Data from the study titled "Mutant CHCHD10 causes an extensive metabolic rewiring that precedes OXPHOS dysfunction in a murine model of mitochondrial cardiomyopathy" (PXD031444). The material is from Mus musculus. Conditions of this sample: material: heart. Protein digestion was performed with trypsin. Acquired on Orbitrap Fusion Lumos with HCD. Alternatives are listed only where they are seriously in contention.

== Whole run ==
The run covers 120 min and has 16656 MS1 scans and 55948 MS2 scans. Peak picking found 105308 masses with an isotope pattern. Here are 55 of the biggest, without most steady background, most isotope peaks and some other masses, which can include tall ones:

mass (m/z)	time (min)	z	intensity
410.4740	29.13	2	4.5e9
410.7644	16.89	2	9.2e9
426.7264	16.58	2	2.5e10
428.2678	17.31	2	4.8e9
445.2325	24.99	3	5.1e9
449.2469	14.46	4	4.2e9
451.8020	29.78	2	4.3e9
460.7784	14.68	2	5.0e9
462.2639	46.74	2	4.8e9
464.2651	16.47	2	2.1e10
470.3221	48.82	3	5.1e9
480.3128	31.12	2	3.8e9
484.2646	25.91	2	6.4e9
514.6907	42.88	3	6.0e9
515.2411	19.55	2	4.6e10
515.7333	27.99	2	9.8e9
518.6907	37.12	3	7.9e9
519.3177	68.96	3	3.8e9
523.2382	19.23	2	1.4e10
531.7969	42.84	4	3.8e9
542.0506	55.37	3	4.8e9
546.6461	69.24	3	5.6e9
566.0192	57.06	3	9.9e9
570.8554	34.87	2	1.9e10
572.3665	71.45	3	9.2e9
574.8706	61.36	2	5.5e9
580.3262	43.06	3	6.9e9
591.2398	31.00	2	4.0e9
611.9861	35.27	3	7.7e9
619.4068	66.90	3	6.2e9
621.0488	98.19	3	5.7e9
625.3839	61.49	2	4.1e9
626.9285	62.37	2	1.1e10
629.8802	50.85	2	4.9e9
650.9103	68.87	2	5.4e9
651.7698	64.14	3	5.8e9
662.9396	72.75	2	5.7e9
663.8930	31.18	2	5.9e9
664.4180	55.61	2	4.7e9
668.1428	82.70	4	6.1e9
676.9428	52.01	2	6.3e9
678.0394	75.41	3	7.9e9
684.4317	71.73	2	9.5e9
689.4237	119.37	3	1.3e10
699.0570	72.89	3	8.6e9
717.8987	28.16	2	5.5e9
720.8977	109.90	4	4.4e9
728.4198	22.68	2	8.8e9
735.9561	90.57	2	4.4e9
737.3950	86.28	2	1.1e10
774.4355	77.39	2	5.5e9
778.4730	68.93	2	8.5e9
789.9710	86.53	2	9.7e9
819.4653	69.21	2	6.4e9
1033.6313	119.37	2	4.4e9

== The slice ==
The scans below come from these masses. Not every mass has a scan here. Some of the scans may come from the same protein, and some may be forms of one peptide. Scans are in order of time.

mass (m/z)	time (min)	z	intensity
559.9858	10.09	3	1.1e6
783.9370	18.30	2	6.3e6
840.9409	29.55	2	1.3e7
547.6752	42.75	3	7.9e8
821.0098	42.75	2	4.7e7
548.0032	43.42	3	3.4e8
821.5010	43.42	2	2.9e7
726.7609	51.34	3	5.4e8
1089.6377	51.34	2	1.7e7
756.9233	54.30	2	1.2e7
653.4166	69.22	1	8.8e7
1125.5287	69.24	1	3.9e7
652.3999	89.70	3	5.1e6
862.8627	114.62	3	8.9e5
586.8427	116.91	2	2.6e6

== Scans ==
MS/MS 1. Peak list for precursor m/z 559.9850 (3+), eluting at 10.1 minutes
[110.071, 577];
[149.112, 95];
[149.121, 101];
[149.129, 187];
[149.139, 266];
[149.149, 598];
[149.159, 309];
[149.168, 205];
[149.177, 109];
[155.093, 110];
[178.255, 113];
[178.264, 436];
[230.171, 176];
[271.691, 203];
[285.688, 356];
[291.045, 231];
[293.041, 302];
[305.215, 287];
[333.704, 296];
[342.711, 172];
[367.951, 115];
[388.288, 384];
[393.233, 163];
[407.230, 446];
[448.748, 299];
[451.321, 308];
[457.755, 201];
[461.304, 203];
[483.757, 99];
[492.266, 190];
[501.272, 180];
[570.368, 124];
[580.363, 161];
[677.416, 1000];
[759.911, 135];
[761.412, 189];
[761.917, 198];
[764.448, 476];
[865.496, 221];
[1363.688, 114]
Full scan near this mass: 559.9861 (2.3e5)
Candidate sequences: {"HK[+304.2071]NETSPEK[+304.2071]": 0.99}
Protein: Complex III assembly factor LYRM7 (Lyrm7, Q9DA03)
Assigned peaks:
[110.071, 577] <Imm-H>;
[149.112, 95] <unassigned>;
[149.121, 101] <unassigned>;
[149.129, 187] <unassigned>;
[149.139, 266] <unassigned>;
[149.149, 598] <unassigned>;
[149.159, 309] <unassigned>;
[149.168, 205] <unassigned>;
[149.177, 109] <unassigned>;
[155.093, 110] <unassigned>;
[178.255, 113] <unassigned>;
[178.264, 436] <unassigned>;
[230.171, 176] <unassigned>;
[271.691, 203] <unassigned>;
[285.688, 356] <b2 2+>;
[291.045, 231] <unassigned>;
[293.041, 302] <unassigned>;
[305.215, 287] <tag ion>;
[333.704, 296] <b3-H2O 2+>;
[342.711, 172] <b3 2+>;
[367.951, 115] <unassigned>;
[388.288, 384] <unassigned>;
[393.233, 163] <unassigned>;
[407.230, 446] <b4 2+>;
[448.748, 299] <b5-H2O 2+>;
[451.321, 308] <y1>;
[457.755, 201] <b5 2+>;
[461.304, 203] <unassigned>;
[483.757, 99] <unassigned>;
[492.266, 190] <b6-H2O 2+>;
[501.272, 180] <b6 2+>;
[570.368, 124] <b2>;
[580.363, 161] <y2>;
[677.416, 1000] <y3>;
[759.911, 135] <unassigned>;
[761.412, 189] <unassigned>;
[761.917, 198] <unassigned>;
[764.448, 476] <y4>;
[865.496, 221] <y5>;
[1363.688, 114] <unassigned>

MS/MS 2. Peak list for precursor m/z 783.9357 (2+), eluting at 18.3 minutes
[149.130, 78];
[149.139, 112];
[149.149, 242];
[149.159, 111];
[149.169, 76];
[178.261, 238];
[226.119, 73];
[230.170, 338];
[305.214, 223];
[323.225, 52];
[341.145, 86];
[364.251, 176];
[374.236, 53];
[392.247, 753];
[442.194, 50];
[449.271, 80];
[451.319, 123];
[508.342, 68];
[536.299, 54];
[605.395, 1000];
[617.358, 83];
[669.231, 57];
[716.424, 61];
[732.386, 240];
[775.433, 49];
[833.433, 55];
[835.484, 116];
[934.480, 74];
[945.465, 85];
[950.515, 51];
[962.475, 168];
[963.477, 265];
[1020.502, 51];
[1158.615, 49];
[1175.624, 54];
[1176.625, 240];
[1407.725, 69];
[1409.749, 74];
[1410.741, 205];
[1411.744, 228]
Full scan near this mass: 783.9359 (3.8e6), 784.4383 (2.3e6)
Candidate sequences: {"[+304.2071]-SPQDTEPGK[+304.2071]": 0.99}
Protein: Prostate androgen-regulated mucin-like protein 1 homolog (Parm1, Q923D3)
Assigned peaks:
[149.130, 78] <unassigned>;
[149.139, 112] <unassigned>;
[149.149, 242] <unassigned>;
[149.159, 111] <unassigned>;
[149.169, 76] <unassigned>;
[178.261, 238] <unassigned>;
[226.119, 73] <int PQ>;
[230.170, 338] <unassigned>;
[305.214, 223] <tag ion>;
[323.225, 52] <unassigned>;
[341.145, 86] <int PQD>;
[364.251, 176] <a1>;
[374.236, 53] <unassigned>;
[392.247, 753] <b1>;
[442.194, 50] <int PQDT>;
[449.271, 80] <unassigned>;
[451.319, 123] <y1>;
[508.342, 68] <y2>;
[536.299, 54] <unassigned>;
[605.395, 1000] <y3>;
[617.358, 83] <b3>;
[669.231, 57] <unassigned>;
[716.424, 61] <y4-H2O>;
[732.386, 240] <b4>;
[775.433, 49] <unassigned>;
[833.433, 55] <b5>;
[835.484, 116] <y5>;
[934.480, 74] <a6>;
[945.465, 85] <unassigned>;
[950.515, 51] <y6>;
[962.475, 168] <b6>;
[963.477, 265] <unassigned>;
[1020.502, 51] <unassigned>;
[1158.615, 49] <unassigned>;
[1175.624, 54] <y8>;
[1176.625, 240] <unassigned>;
[1407.725, 69] <unassigned>;
[1409.749, 74] <unassigned>;
[1410.741, 205] <unassigned>;
[1411.744, 228] <unassigned>

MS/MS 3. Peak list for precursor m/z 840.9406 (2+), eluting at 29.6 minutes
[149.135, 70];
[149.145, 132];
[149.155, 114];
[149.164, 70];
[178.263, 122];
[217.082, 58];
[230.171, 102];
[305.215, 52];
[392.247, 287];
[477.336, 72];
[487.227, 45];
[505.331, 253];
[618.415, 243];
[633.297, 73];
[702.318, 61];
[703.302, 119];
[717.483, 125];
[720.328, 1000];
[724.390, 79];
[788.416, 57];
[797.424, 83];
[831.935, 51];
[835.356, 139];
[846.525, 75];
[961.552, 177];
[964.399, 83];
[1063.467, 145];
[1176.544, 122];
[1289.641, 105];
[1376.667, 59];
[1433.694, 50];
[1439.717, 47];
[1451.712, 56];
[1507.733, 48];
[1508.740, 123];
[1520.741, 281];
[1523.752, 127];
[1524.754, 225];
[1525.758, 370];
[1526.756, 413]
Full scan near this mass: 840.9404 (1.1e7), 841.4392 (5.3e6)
Candidate sequences: {"[+304.2071]-SIIVEDNRSEQS": 0.99}
Protein: Mitochondrial import inner membrane translocase subunit Tim21 (Timm21, Q8CCM6)
Assigned peaks:
[149.135, 70] <unassigned>;
[149.145, 132] <unassigned>;
[149.155, 114] <unassigned>;
[149.164, 70] <unassigned>;
[178.263, 122] <unassigned>;
[217.082, 58] <y2-NH3>;
[230.171, 102] <unassigned>;
[305.215, 52] <tag ion>;
[392.247, 287] <b1>;
[477.336, 72] <a2>;
[487.227, 45] <int NRSE>;
[505.331, 253] <b2>;
[618.415, 243] <b3>;
[633.297, 73] <unassigned>;
[702.318, 61] <y6-H2O>;
[703.302, 119] <y6-NH3>;
[717.483, 125] <b4>;
[720.328, 1000] <y6>;
[724.390, 79] <b10 2+>;
[788.416, 57] <b11 2+>;
[797.424, 83] <unassigned>;
[831.935, 51] <p-H2O 2+>;
[835.356, 139] <y7>;
[846.525, 75] <b5>;
[961.552, 177] <b6>;
[964.399, 83] <y8>;
[1063.467, 145] <y9>;
[1176.544, 122] <y10>;
[1289.641, 105] <y11>;
[1376.667, 59] <unassigned>;
[1433.694, 50] <unassigned>;
[1439.717, 47] <unassigned>;
[1451.712, 56] <unassigned>;
[1507.733, 48] <unassigned>;
[1508.740, 123] <unassigned>;
[1520.741, 281] <unassigned>;
[1523.752, 127] <unassigned>;
[1524.754, 225] <unassigned>;
[1525.758, 370] <unassigned>;
[1526.756, 413] <unassigned>

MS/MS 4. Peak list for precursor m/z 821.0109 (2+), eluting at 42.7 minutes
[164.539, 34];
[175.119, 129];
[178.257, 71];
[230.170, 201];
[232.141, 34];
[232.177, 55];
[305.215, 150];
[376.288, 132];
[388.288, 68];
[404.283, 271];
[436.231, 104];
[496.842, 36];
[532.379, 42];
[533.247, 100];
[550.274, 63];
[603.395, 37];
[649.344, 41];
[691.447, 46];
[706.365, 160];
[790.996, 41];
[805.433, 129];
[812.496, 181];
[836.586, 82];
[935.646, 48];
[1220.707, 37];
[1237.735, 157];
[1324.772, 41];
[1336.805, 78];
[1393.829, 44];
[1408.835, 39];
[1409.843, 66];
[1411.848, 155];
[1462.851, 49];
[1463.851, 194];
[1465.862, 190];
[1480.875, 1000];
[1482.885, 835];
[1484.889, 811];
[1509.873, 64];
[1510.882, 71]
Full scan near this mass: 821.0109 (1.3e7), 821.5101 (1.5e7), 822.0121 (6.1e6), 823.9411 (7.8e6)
Candidate sequences: {"[+304.2071]-VK[+304.2071]VGVNGFGR": 0.99}
Protein: Glyceraldehyde-3-phosphate dehydrogenase (Gapdh, P16858)
Assigned peaks:
[164.539, 34] <unassigned>;
[175.119, 129] <y1>;
[178.257, 71] <unassigned>;
[230.170, 201] <unassigned>;
[232.141, 34] <y2>;
[232.177, 55] <unassigned>;
[305.215, 150] <tag ion>;
[376.288, 132] <a1>;
[388.288, 68] <unassigned>;
[404.283, 271] <b1>;
[436.231, 104] <y4>;
[496.842, 36] <unassigned>;
[532.379, 42] <unassigned>;
[533.247, 100] <y5-NH3>;
[550.274, 63] <y5>;
[603.395, 37] <b6 2+>;
[649.344, 41] <y6>;
[691.447, 46] <unassigned>;
[706.365, 160] <y7>;
[790.996, 41] <unassigned>;
[805.433, 129] <y8>;
[812.496, 181] <p-NH3 2+>;
[836.586, 82] <b2>;
[935.646, 48] <b3>;
[1220.707, 37] <y9-NH3>;
[1237.735, 157] <y9>;
[1324.772, 41] <unassigned>;
[1336.805, 78] <unassigned>;
[1393.829, 44] <unassigned>;
[1408.835, 39] <unassigned>;
[1409.843, 66] <unassigned>;
[1411.848, 155] <unassigned>;
[1462.851, 49] <unassigned>;
[1463.851, 194] <unassigned>;
[1465.862, 190] <unassigned>;
[1480.875, 1000] <unassigned>;
[1482.885, 835] <unassigned>;
[1484.889, 811] <unassigned>;
[1509.873, 64] <unassigned>;
[1510.882, 71] <unassigned>

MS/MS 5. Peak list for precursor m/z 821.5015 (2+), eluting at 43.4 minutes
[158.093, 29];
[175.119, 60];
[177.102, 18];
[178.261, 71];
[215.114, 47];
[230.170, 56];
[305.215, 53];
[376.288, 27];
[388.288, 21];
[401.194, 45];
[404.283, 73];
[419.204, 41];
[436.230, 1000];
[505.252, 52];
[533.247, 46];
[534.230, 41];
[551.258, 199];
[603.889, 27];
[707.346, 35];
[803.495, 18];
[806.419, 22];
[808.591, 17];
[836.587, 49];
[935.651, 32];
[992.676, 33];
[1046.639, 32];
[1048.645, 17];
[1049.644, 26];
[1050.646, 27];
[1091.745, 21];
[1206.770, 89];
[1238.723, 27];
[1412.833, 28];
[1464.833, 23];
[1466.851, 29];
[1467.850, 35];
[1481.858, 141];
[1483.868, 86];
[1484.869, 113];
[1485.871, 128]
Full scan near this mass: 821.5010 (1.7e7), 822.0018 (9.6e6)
Relative to scan 4, this peptide measures about 0.98 Da heavier. The peaks in common include scan 4's b1, b2, b3, y1 and y4. Shifted by that mass, divided by the ion's charge: that scan's b6 2+ to 603.889, y5 to 551.258, y7 to 707.346, y8 to 806.419, y9 to 1238.723.
Candidate sequences: {"[+304.2071]-VK[+304.2071]VGVN[+0.9840]GFGR": 0.99}
Protein: Glyceraldehyde-3-phosphate dehydrogenase (Gapdh, P16858)
Assigned peaks:
[158.093, 29] <y1-NH3>;
[175.119, 60] <y1>;
[177.102, 18] <unassigned>;
[178.261, 71] <unassigned>;
[215.114, 47] <y2-NH3>;
[230.170, 56] <unassigned>;
[305.215, 53] <tag ion>;
[376.288, 27] <a1>;
[388.288, 21] <unassigned>;
[401.194, 45] <unassigned>;
[404.283, 73] <b1>;
[419.204, 41] <y4-NH3>;
[436.230, 1000] <y4>;
[505.252, 52] <unassigned>;
[533.247, 46] <unassigned>;
[534.230, 41] <y5-NH3>;
[551.258, 199] <y5>;
[603.889, 27] <b6 2+>;
[707.346, 35] <y7>;
[803.495, 18] <unassigned>;
[806.419, 22] <y8>;
[808.591, 17] <a2>;
[836.587, 49] <b2>;
[935.651, 32] <b3>;
[992.676, 33] <b4>;
[1046.639, 32] <unassigned>;
[1048.645, 17] <unassigned>;
[1049.644, 26] <unassigned>;
[1050.646, 27] <unassigned>;
[1091.745, 21] <b5>;
[1206.770, 89] <b6>;
[1238.723, 27] <y9>;
[1412.833, 28] <unassigned>;
[1464.833, 23] <unassigned>;
[1466.851, 29] <unassigned>;
[1467.850, 35] <unassigned>;
[1481.858, 141] <unassigned>;
[1483.868, 86] <unassigned>;
[1484.869, 113] <unassigned>;
[1485.871, 128] <unassigned>

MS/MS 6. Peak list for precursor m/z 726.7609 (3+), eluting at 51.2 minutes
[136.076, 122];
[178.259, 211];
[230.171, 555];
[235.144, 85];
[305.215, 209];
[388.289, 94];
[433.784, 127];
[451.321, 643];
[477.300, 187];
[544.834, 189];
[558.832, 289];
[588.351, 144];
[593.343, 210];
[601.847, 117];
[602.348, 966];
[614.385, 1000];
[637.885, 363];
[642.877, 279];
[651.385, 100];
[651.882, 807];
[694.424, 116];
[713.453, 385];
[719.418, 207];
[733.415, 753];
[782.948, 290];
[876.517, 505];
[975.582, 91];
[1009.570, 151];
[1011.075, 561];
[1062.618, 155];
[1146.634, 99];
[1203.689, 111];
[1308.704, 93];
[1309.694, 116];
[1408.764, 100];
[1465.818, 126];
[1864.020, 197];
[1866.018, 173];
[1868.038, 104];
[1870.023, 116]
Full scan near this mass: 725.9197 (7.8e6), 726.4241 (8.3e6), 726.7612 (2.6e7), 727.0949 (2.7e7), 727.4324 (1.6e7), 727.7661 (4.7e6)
Candidate sequences: {"[+304.2071]-K[+304.2071]ESYSVYVYK[+304.2071]": 0.99}
Protein: Histone H2B type 1-C/E/G (H2bc4, Q6ZWY9) (or a close relative)
Assigned peaks:
[136.076, 122] <Imm-Y>;
[178.259, 211] <unassigned>;
[230.171, 555] <unassigned>;
[235.144, 85] <unassigned>;
[305.215, 209] <tag ion>;
[388.289, 94] <unassigned>;
[433.784, 127] <b2 2+>;
[451.321, 643] <y1>;
[477.300, 187] <b3 2+>;
[544.834, 189] <unassigned>;
[558.832, 289] <b4 2+>;
[588.351, 144] <unassigned>;
[593.343, 210] <b5-H2O 2+>;
[601.847, 117] <unassigned>;
[602.348, 966] <b5 2+>;
[614.385, 1000] <y2>;
[637.885, 363] <unassigned>;
[642.877, 279] <b6-H2O 2+>;
[651.385, 100] <unassigned>;
[651.882, 807] <b6 2+>;
[694.424, 116] <unassigned>;
[713.453, 385] <y3>;
[719.418, 207] <unassigned>;
[733.415, 753] <b7 2+>;
[782.948, 290] <b8 2+>;
[876.517, 505] <y4>;
[975.582, 91] <y5>;
[1009.570, 151] <unassigned>;
[1011.075, 561] <unassigned>;
[1062.618, 155] <y6>;
[1146.634, 99] <unassigned>;
[1203.689, 111] <b5>;
[1308.704, 93] <unassigned>;
[1309.694, 116] <unassigned>;
[1408.764, 100] <unassigned>;
[1465.818, 126] <b7>;
[1864.020, 197] <unassigned>;
[1866.018, 173] <unassigned>;
[1868.038, 104] <unassigned>;
[1870.023, 116] <unassigned>

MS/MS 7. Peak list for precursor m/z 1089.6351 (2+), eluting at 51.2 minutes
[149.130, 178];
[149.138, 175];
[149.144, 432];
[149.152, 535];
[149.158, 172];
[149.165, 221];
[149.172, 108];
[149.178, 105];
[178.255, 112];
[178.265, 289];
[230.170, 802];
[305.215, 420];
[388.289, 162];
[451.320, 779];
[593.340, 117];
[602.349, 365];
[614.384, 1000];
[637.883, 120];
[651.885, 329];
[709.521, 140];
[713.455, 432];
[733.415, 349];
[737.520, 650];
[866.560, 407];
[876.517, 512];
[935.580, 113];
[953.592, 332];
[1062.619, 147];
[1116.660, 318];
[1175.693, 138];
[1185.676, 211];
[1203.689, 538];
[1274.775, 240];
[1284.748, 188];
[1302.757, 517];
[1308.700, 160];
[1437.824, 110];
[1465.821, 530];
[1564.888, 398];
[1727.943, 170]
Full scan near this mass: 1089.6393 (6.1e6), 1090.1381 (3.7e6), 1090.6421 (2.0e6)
Same neutral mass as scan 6, in a different charge state and at about the same time. Shared peaks include that scan's b6 2+, b7, b7 2+, y1, y2, y3, y4 and y6.
Candidate sequences: {"[+304.2071]-K[+304.2071]ESYSVYVYK[+304.2071]": 0.99}
Protein: Histone H2B type 1-C/E/G (H2bc4, Q6ZWY9) (or a close relative)
Assigned peaks:
[149.130, 178] <unassigned>;
[149.138, 175] <unassigned>;
[149.144, 432] <unassigned>;
[149.152, 535] <unassigned>;
[149.158, 172] <unassigned>;
[149.165, 221] <unassigned>;
[149.172, 108] <unassigned>;
[149.178, 105] <unassigned>;
[178.255, 112] <unassigned>;
[178.265, 289] <unassigned>;
[230.170, 802] <unassigned>;
[305.215, 420] <tag ion>;
[388.289, 162] <unassigned>;
[451.320, 779] <y1>;
[593.340, 117] <b5-H2O 2+>;
[602.349, 365] <b5 2+>;
[614.384, 1000] <y2>;
[637.883, 120] <unassigned>;
[651.885, 329] <b6 2+>;
[709.521, 140] <a1>;
[713.455, 432] <y3>;
[733.415, 349] <b7 2+>;
[737.520, 650] <b1>;
[866.560, 407] <b2>;
[876.517, 512] <y4>;
[935.580, 113] <b3-H2O>;
[953.592, 332] <b3>;
[1062.619, 147] <y6>;
[1116.660, 318] <b4>;
[1175.693, 138] <a5>;
[1185.676, 211] <b5-H2O>;
[1203.689, 538] <b5>;
[1274.775, 240] <unassigned>;
[1284.748, 188] <b6-H2O>;
[1302.757, 517] <b6>;
[1308.700, 160] <unassigned>;
[1437.824, 110] <a7>;
[1465.821, 530] <b7>;
[1564.888, 398] <b8>;
[1727.943, 170] <b9>

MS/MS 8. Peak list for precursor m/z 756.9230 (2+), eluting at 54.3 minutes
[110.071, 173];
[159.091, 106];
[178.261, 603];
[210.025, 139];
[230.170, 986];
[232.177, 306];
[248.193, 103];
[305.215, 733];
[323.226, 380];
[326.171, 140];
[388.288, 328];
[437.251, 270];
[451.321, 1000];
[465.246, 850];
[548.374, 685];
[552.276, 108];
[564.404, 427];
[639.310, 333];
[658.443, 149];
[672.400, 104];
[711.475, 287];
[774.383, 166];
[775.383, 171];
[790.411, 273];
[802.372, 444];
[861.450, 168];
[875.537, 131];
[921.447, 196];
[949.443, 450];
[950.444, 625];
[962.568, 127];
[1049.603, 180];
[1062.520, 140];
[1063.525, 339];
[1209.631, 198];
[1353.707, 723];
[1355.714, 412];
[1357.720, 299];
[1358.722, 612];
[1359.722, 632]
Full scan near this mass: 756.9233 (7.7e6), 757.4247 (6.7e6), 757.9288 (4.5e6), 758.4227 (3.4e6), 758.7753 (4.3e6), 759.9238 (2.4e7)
Candidate sequences: {"[+304.2071]-C[+57.0215]SSYFLK[+304.2071]": 0.99}
Protein: Coiled-coil-helix-coiled-coil-helix domain-containing protein 7 (Chchd7, Q8K2Q5)
Assigned peaks:
[110.071, 173] <unassigned>;
[159.091, 106] <unassigned>;
[178.261, 603] <unassigned>;
[210.025, 139] <unassigned>;
[230.170, 986] <unassigned>;
[232.177, 306] <unassigned>;
[248.193, 103] <unassigned>;
[305.215, 733] <tag ion>;
[323.226, 380] <unassigned>;
[326.171, 140] <unassigned>;
[388.288, 328] <unassigned>;
[437.251, 270] <a1>;
[451.321, 1000] <y1>;
[465.246, 850] <b1>;
[548.374, 685] <unassigned>;
[552.276, 108] <b2>;
[564.404, 427] <y2>;
[639.310, 333] <b3>;
[658.443, 149] <unassigned>;
[672.400, 104] <unassigned>;
[711.475, 287] <y3>;
[774.383, 166] <a4>;
[775.383, 171] <unassigned>;
[790.411, 273] <unassigned>;
[802.372, 444] <b4>;
[861.450, 168] <unassigned>;
[875.537, 131] <unassigned>;
[921.447, 196] <a5>;
[949.443, 450] <b5>;
[950.444, 625] <unassigned>;
[962.568, 127] <unassigned>;
[1049.603, 180] <unassigned>;
[1062.520, 140] <b6>;
[1063.525, 339] <unassigned>;
[1209.631, 198] <unassigned>;
[1353.707, 723] <unassigned>;
[1355.714, 412] <unassigned>;
[1357.720, 299] <unassigned>;
[1358.722, 612] <unassigned>;
[1359.722, 632] <unassigned>

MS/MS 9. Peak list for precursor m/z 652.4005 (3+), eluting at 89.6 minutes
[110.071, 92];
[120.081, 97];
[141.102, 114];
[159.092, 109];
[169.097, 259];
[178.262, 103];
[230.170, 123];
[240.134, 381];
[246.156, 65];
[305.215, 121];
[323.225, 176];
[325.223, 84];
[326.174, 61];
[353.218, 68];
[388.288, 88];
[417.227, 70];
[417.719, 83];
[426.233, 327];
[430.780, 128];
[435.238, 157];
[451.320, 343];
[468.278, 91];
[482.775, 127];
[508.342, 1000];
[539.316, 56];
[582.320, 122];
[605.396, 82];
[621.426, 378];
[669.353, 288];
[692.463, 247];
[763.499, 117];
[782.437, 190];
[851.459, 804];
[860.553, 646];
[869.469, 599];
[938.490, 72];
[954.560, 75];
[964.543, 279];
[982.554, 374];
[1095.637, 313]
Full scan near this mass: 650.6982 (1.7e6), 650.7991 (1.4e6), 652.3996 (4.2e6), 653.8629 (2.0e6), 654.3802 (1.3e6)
Candidate sequences: {"[+304.2071]-YNSLSILPAALGK[+304.2071]": 0.99}
Protein: Prostamide/prostaglandin F synthase (Prxl2b, Q9DB60)
Assigned peaks:
[110.071, 92] <unassigned>;
[120.081, 97] <unassigned>;
[141.102, 114] <int PA-CO>;
[159.092, 109] <unassigned>;
[169.097, 259] <int PA>;
[178.262, 103] <unassigned>;
[230.170, 123] <unassigned>;
[240.134, 381] <int PAA>;
[246.156, 65] <unassigned>;
[305.215, 121] <tag ion>;
[323.225, 176] <unassigned>;
[325.223, 84] <unassigned>;
[326.174, 61] <unassigned>;
[353.218, 68] <int LPAA>;
[388.288, 88] <unassigned>;
[417.227, 70] <unassigned>;
[417.719, 83] <unassigned>;
[426.233, 327] <unassigned>;
[430.780, 128] <y6 2+>;
[435.238, 157] <unassigned>;
[451.320, 343] <y1>;
[468.278, 91] <b1>;
[482.775, 127] <unassigned>;
[508.342, 1000] <y2>;
[539.316, 56] <unassigned>;
[582.320, 122] <b2>;
[605.396, 82] <unassigned>;
[621.426, 378] <y3>;
[669.353, 288] <b3>;
[692.463, 247] <y4>;
[763.499, 117] <y5>;
[782.437, 190] <b4>;
[851.459, 804] <b5-H2O>;
[860.553, 646] <y6>;
[869.469, 599] <b5>;
[938.490, 72] <unassigned>;
[954.560, 75] <a6>;
[964.543, 279] <b6-H2O>;
[982.554, 374] <b6>;
[1095.637, 313] <b7>

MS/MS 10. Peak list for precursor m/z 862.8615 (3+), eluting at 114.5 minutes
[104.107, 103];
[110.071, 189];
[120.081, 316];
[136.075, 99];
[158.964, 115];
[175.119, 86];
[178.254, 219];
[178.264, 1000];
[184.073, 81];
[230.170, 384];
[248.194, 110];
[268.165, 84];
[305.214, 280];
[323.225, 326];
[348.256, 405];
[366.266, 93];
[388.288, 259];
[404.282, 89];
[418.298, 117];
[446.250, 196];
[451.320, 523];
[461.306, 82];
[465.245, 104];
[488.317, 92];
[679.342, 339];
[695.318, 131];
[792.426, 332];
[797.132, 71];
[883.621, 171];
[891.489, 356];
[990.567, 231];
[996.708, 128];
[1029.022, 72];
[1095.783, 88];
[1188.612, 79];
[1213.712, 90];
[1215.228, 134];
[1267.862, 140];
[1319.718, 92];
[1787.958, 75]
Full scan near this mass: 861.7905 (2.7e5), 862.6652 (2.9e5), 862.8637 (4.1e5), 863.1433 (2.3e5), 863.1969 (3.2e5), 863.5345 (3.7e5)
Candidate sequences: {"[+304.2071]-C[+57.0215]VDLVVSELATVIK[+304.2071]K[+304.2071]": 0.99}
Protein: Dynamin-2 (Dnm2, G3X9G4)
Assigned peaks:
[104.107, 103] <unassigned>;
[110.071, 189] <unassigned>;
[120.081, 316] <unassigned>;
[136.075, 99] <unassigned>;
[158.964, 115] <unassigned>;
[175.119, 86] <unassigned>;
[178.254, 219] <unassigned>;
[178.264, 1000] <unassigned>;
[184.073, 81] <unassigned>;
[230.170, 384] <unassigned>;
[248.194, 110] <unassigned>;
[268.165, 84] <unassigned>;
[305.214, 280] <tag ion>;
[323.225, 326] <unassigned>;
[348.256, 405] <unassigned>;
[366.266, 93] <unassigned>;
[388.288, 259] <unassigned>;
[404.282, 89] <unassigned>;
[418.298, 117] <unassigned>;
[446.250, 196] <unassigned>;
[451.320, 523] <y1>;
[461.306, 82] <unassigned>;
[465.245, 104] <b1>;
[488.317, 92] <unassigned>;
[679.342, 339] <b3>;
[695.318, 131] <unassigned>;
[792.426, 332] <b4>;
[797.132, 71] <unassigned>;
[883.621, 171] <y2>;
[891.489, 356] <b5>;
[990.567, 231] <b6>;
[996.708, 128] <y3>;
[1029.022, 72] <unassigned>;
[1095.783, 88] <y4>;
[1188.612, 79] <b8-H2O>;
[1213.712, 90] <unassigned>;
[1215.228, 134] <unassigned>;
[1267.862, 140] <y6>;
[1319.718, 92] <b9>;
[1787.958, 75] <unassigned>

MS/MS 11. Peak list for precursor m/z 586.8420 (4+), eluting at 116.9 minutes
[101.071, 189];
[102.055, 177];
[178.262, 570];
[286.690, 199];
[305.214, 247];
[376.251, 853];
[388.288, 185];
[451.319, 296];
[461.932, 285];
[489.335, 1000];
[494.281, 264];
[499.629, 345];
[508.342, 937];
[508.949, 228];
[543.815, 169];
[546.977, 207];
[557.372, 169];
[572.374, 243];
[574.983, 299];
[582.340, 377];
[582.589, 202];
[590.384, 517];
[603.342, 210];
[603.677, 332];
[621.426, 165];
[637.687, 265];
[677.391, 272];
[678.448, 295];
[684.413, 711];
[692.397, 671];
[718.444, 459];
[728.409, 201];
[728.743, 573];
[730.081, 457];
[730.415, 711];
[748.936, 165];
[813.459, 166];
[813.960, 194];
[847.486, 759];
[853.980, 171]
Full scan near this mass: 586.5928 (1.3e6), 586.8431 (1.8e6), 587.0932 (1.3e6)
Candidate sequences: no confident match

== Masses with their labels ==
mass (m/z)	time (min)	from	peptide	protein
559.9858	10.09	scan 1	HK[+304.2071]NETSPEK[+304.2071]	Lyrm7
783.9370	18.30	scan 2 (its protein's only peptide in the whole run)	[+304.2071]-SPQDTEPGK[+304.2071]	Parm1 (rests on one peptide)
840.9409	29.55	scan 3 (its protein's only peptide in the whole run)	[+304.2071]-SIIVEDNRSEQS	Timm21 (rests on one peptide)
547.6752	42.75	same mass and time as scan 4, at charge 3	[+304.2071]-VK[+304.2071]VGVNGFGR	Gapdh
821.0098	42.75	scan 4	[+304.2071]-VK[+304.2071]VGVNGFGR	Gapdh
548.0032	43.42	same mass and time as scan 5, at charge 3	[+304.2071]-VK[+304.2071]VGVN[+0.9840]GFGR	Gapdh
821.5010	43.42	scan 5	[+304.2071]-VK[+304.2071]VGVN[+0.9840]GFGR	Gapdh
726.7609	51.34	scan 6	[+304.2071]-K[+304.2071]ESYSVYVYK[+304.2071]	H2bc4 (or a close relative)
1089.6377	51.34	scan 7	[+304.2071]-K[+304.2071]ESYSVYVYK[+304.2071]	H2bc4 (or a close relative)
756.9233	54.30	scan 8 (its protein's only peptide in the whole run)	[+304.2071]-C[+57.0215]SSYFLK[+304.2071]	Chchd7 (rests on one peptide)
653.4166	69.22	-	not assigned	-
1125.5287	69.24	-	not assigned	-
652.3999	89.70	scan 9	[+304.2071]-YNSLSILPAALGK[+304.2071]	Prxl2b
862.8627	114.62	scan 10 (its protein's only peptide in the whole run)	[+304.2071]-C[+57.0215]VDLVVSELATVIK[+304.2071]K[+304.2071]	Dnm2 (rests on one peptide)
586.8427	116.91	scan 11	not assigned	-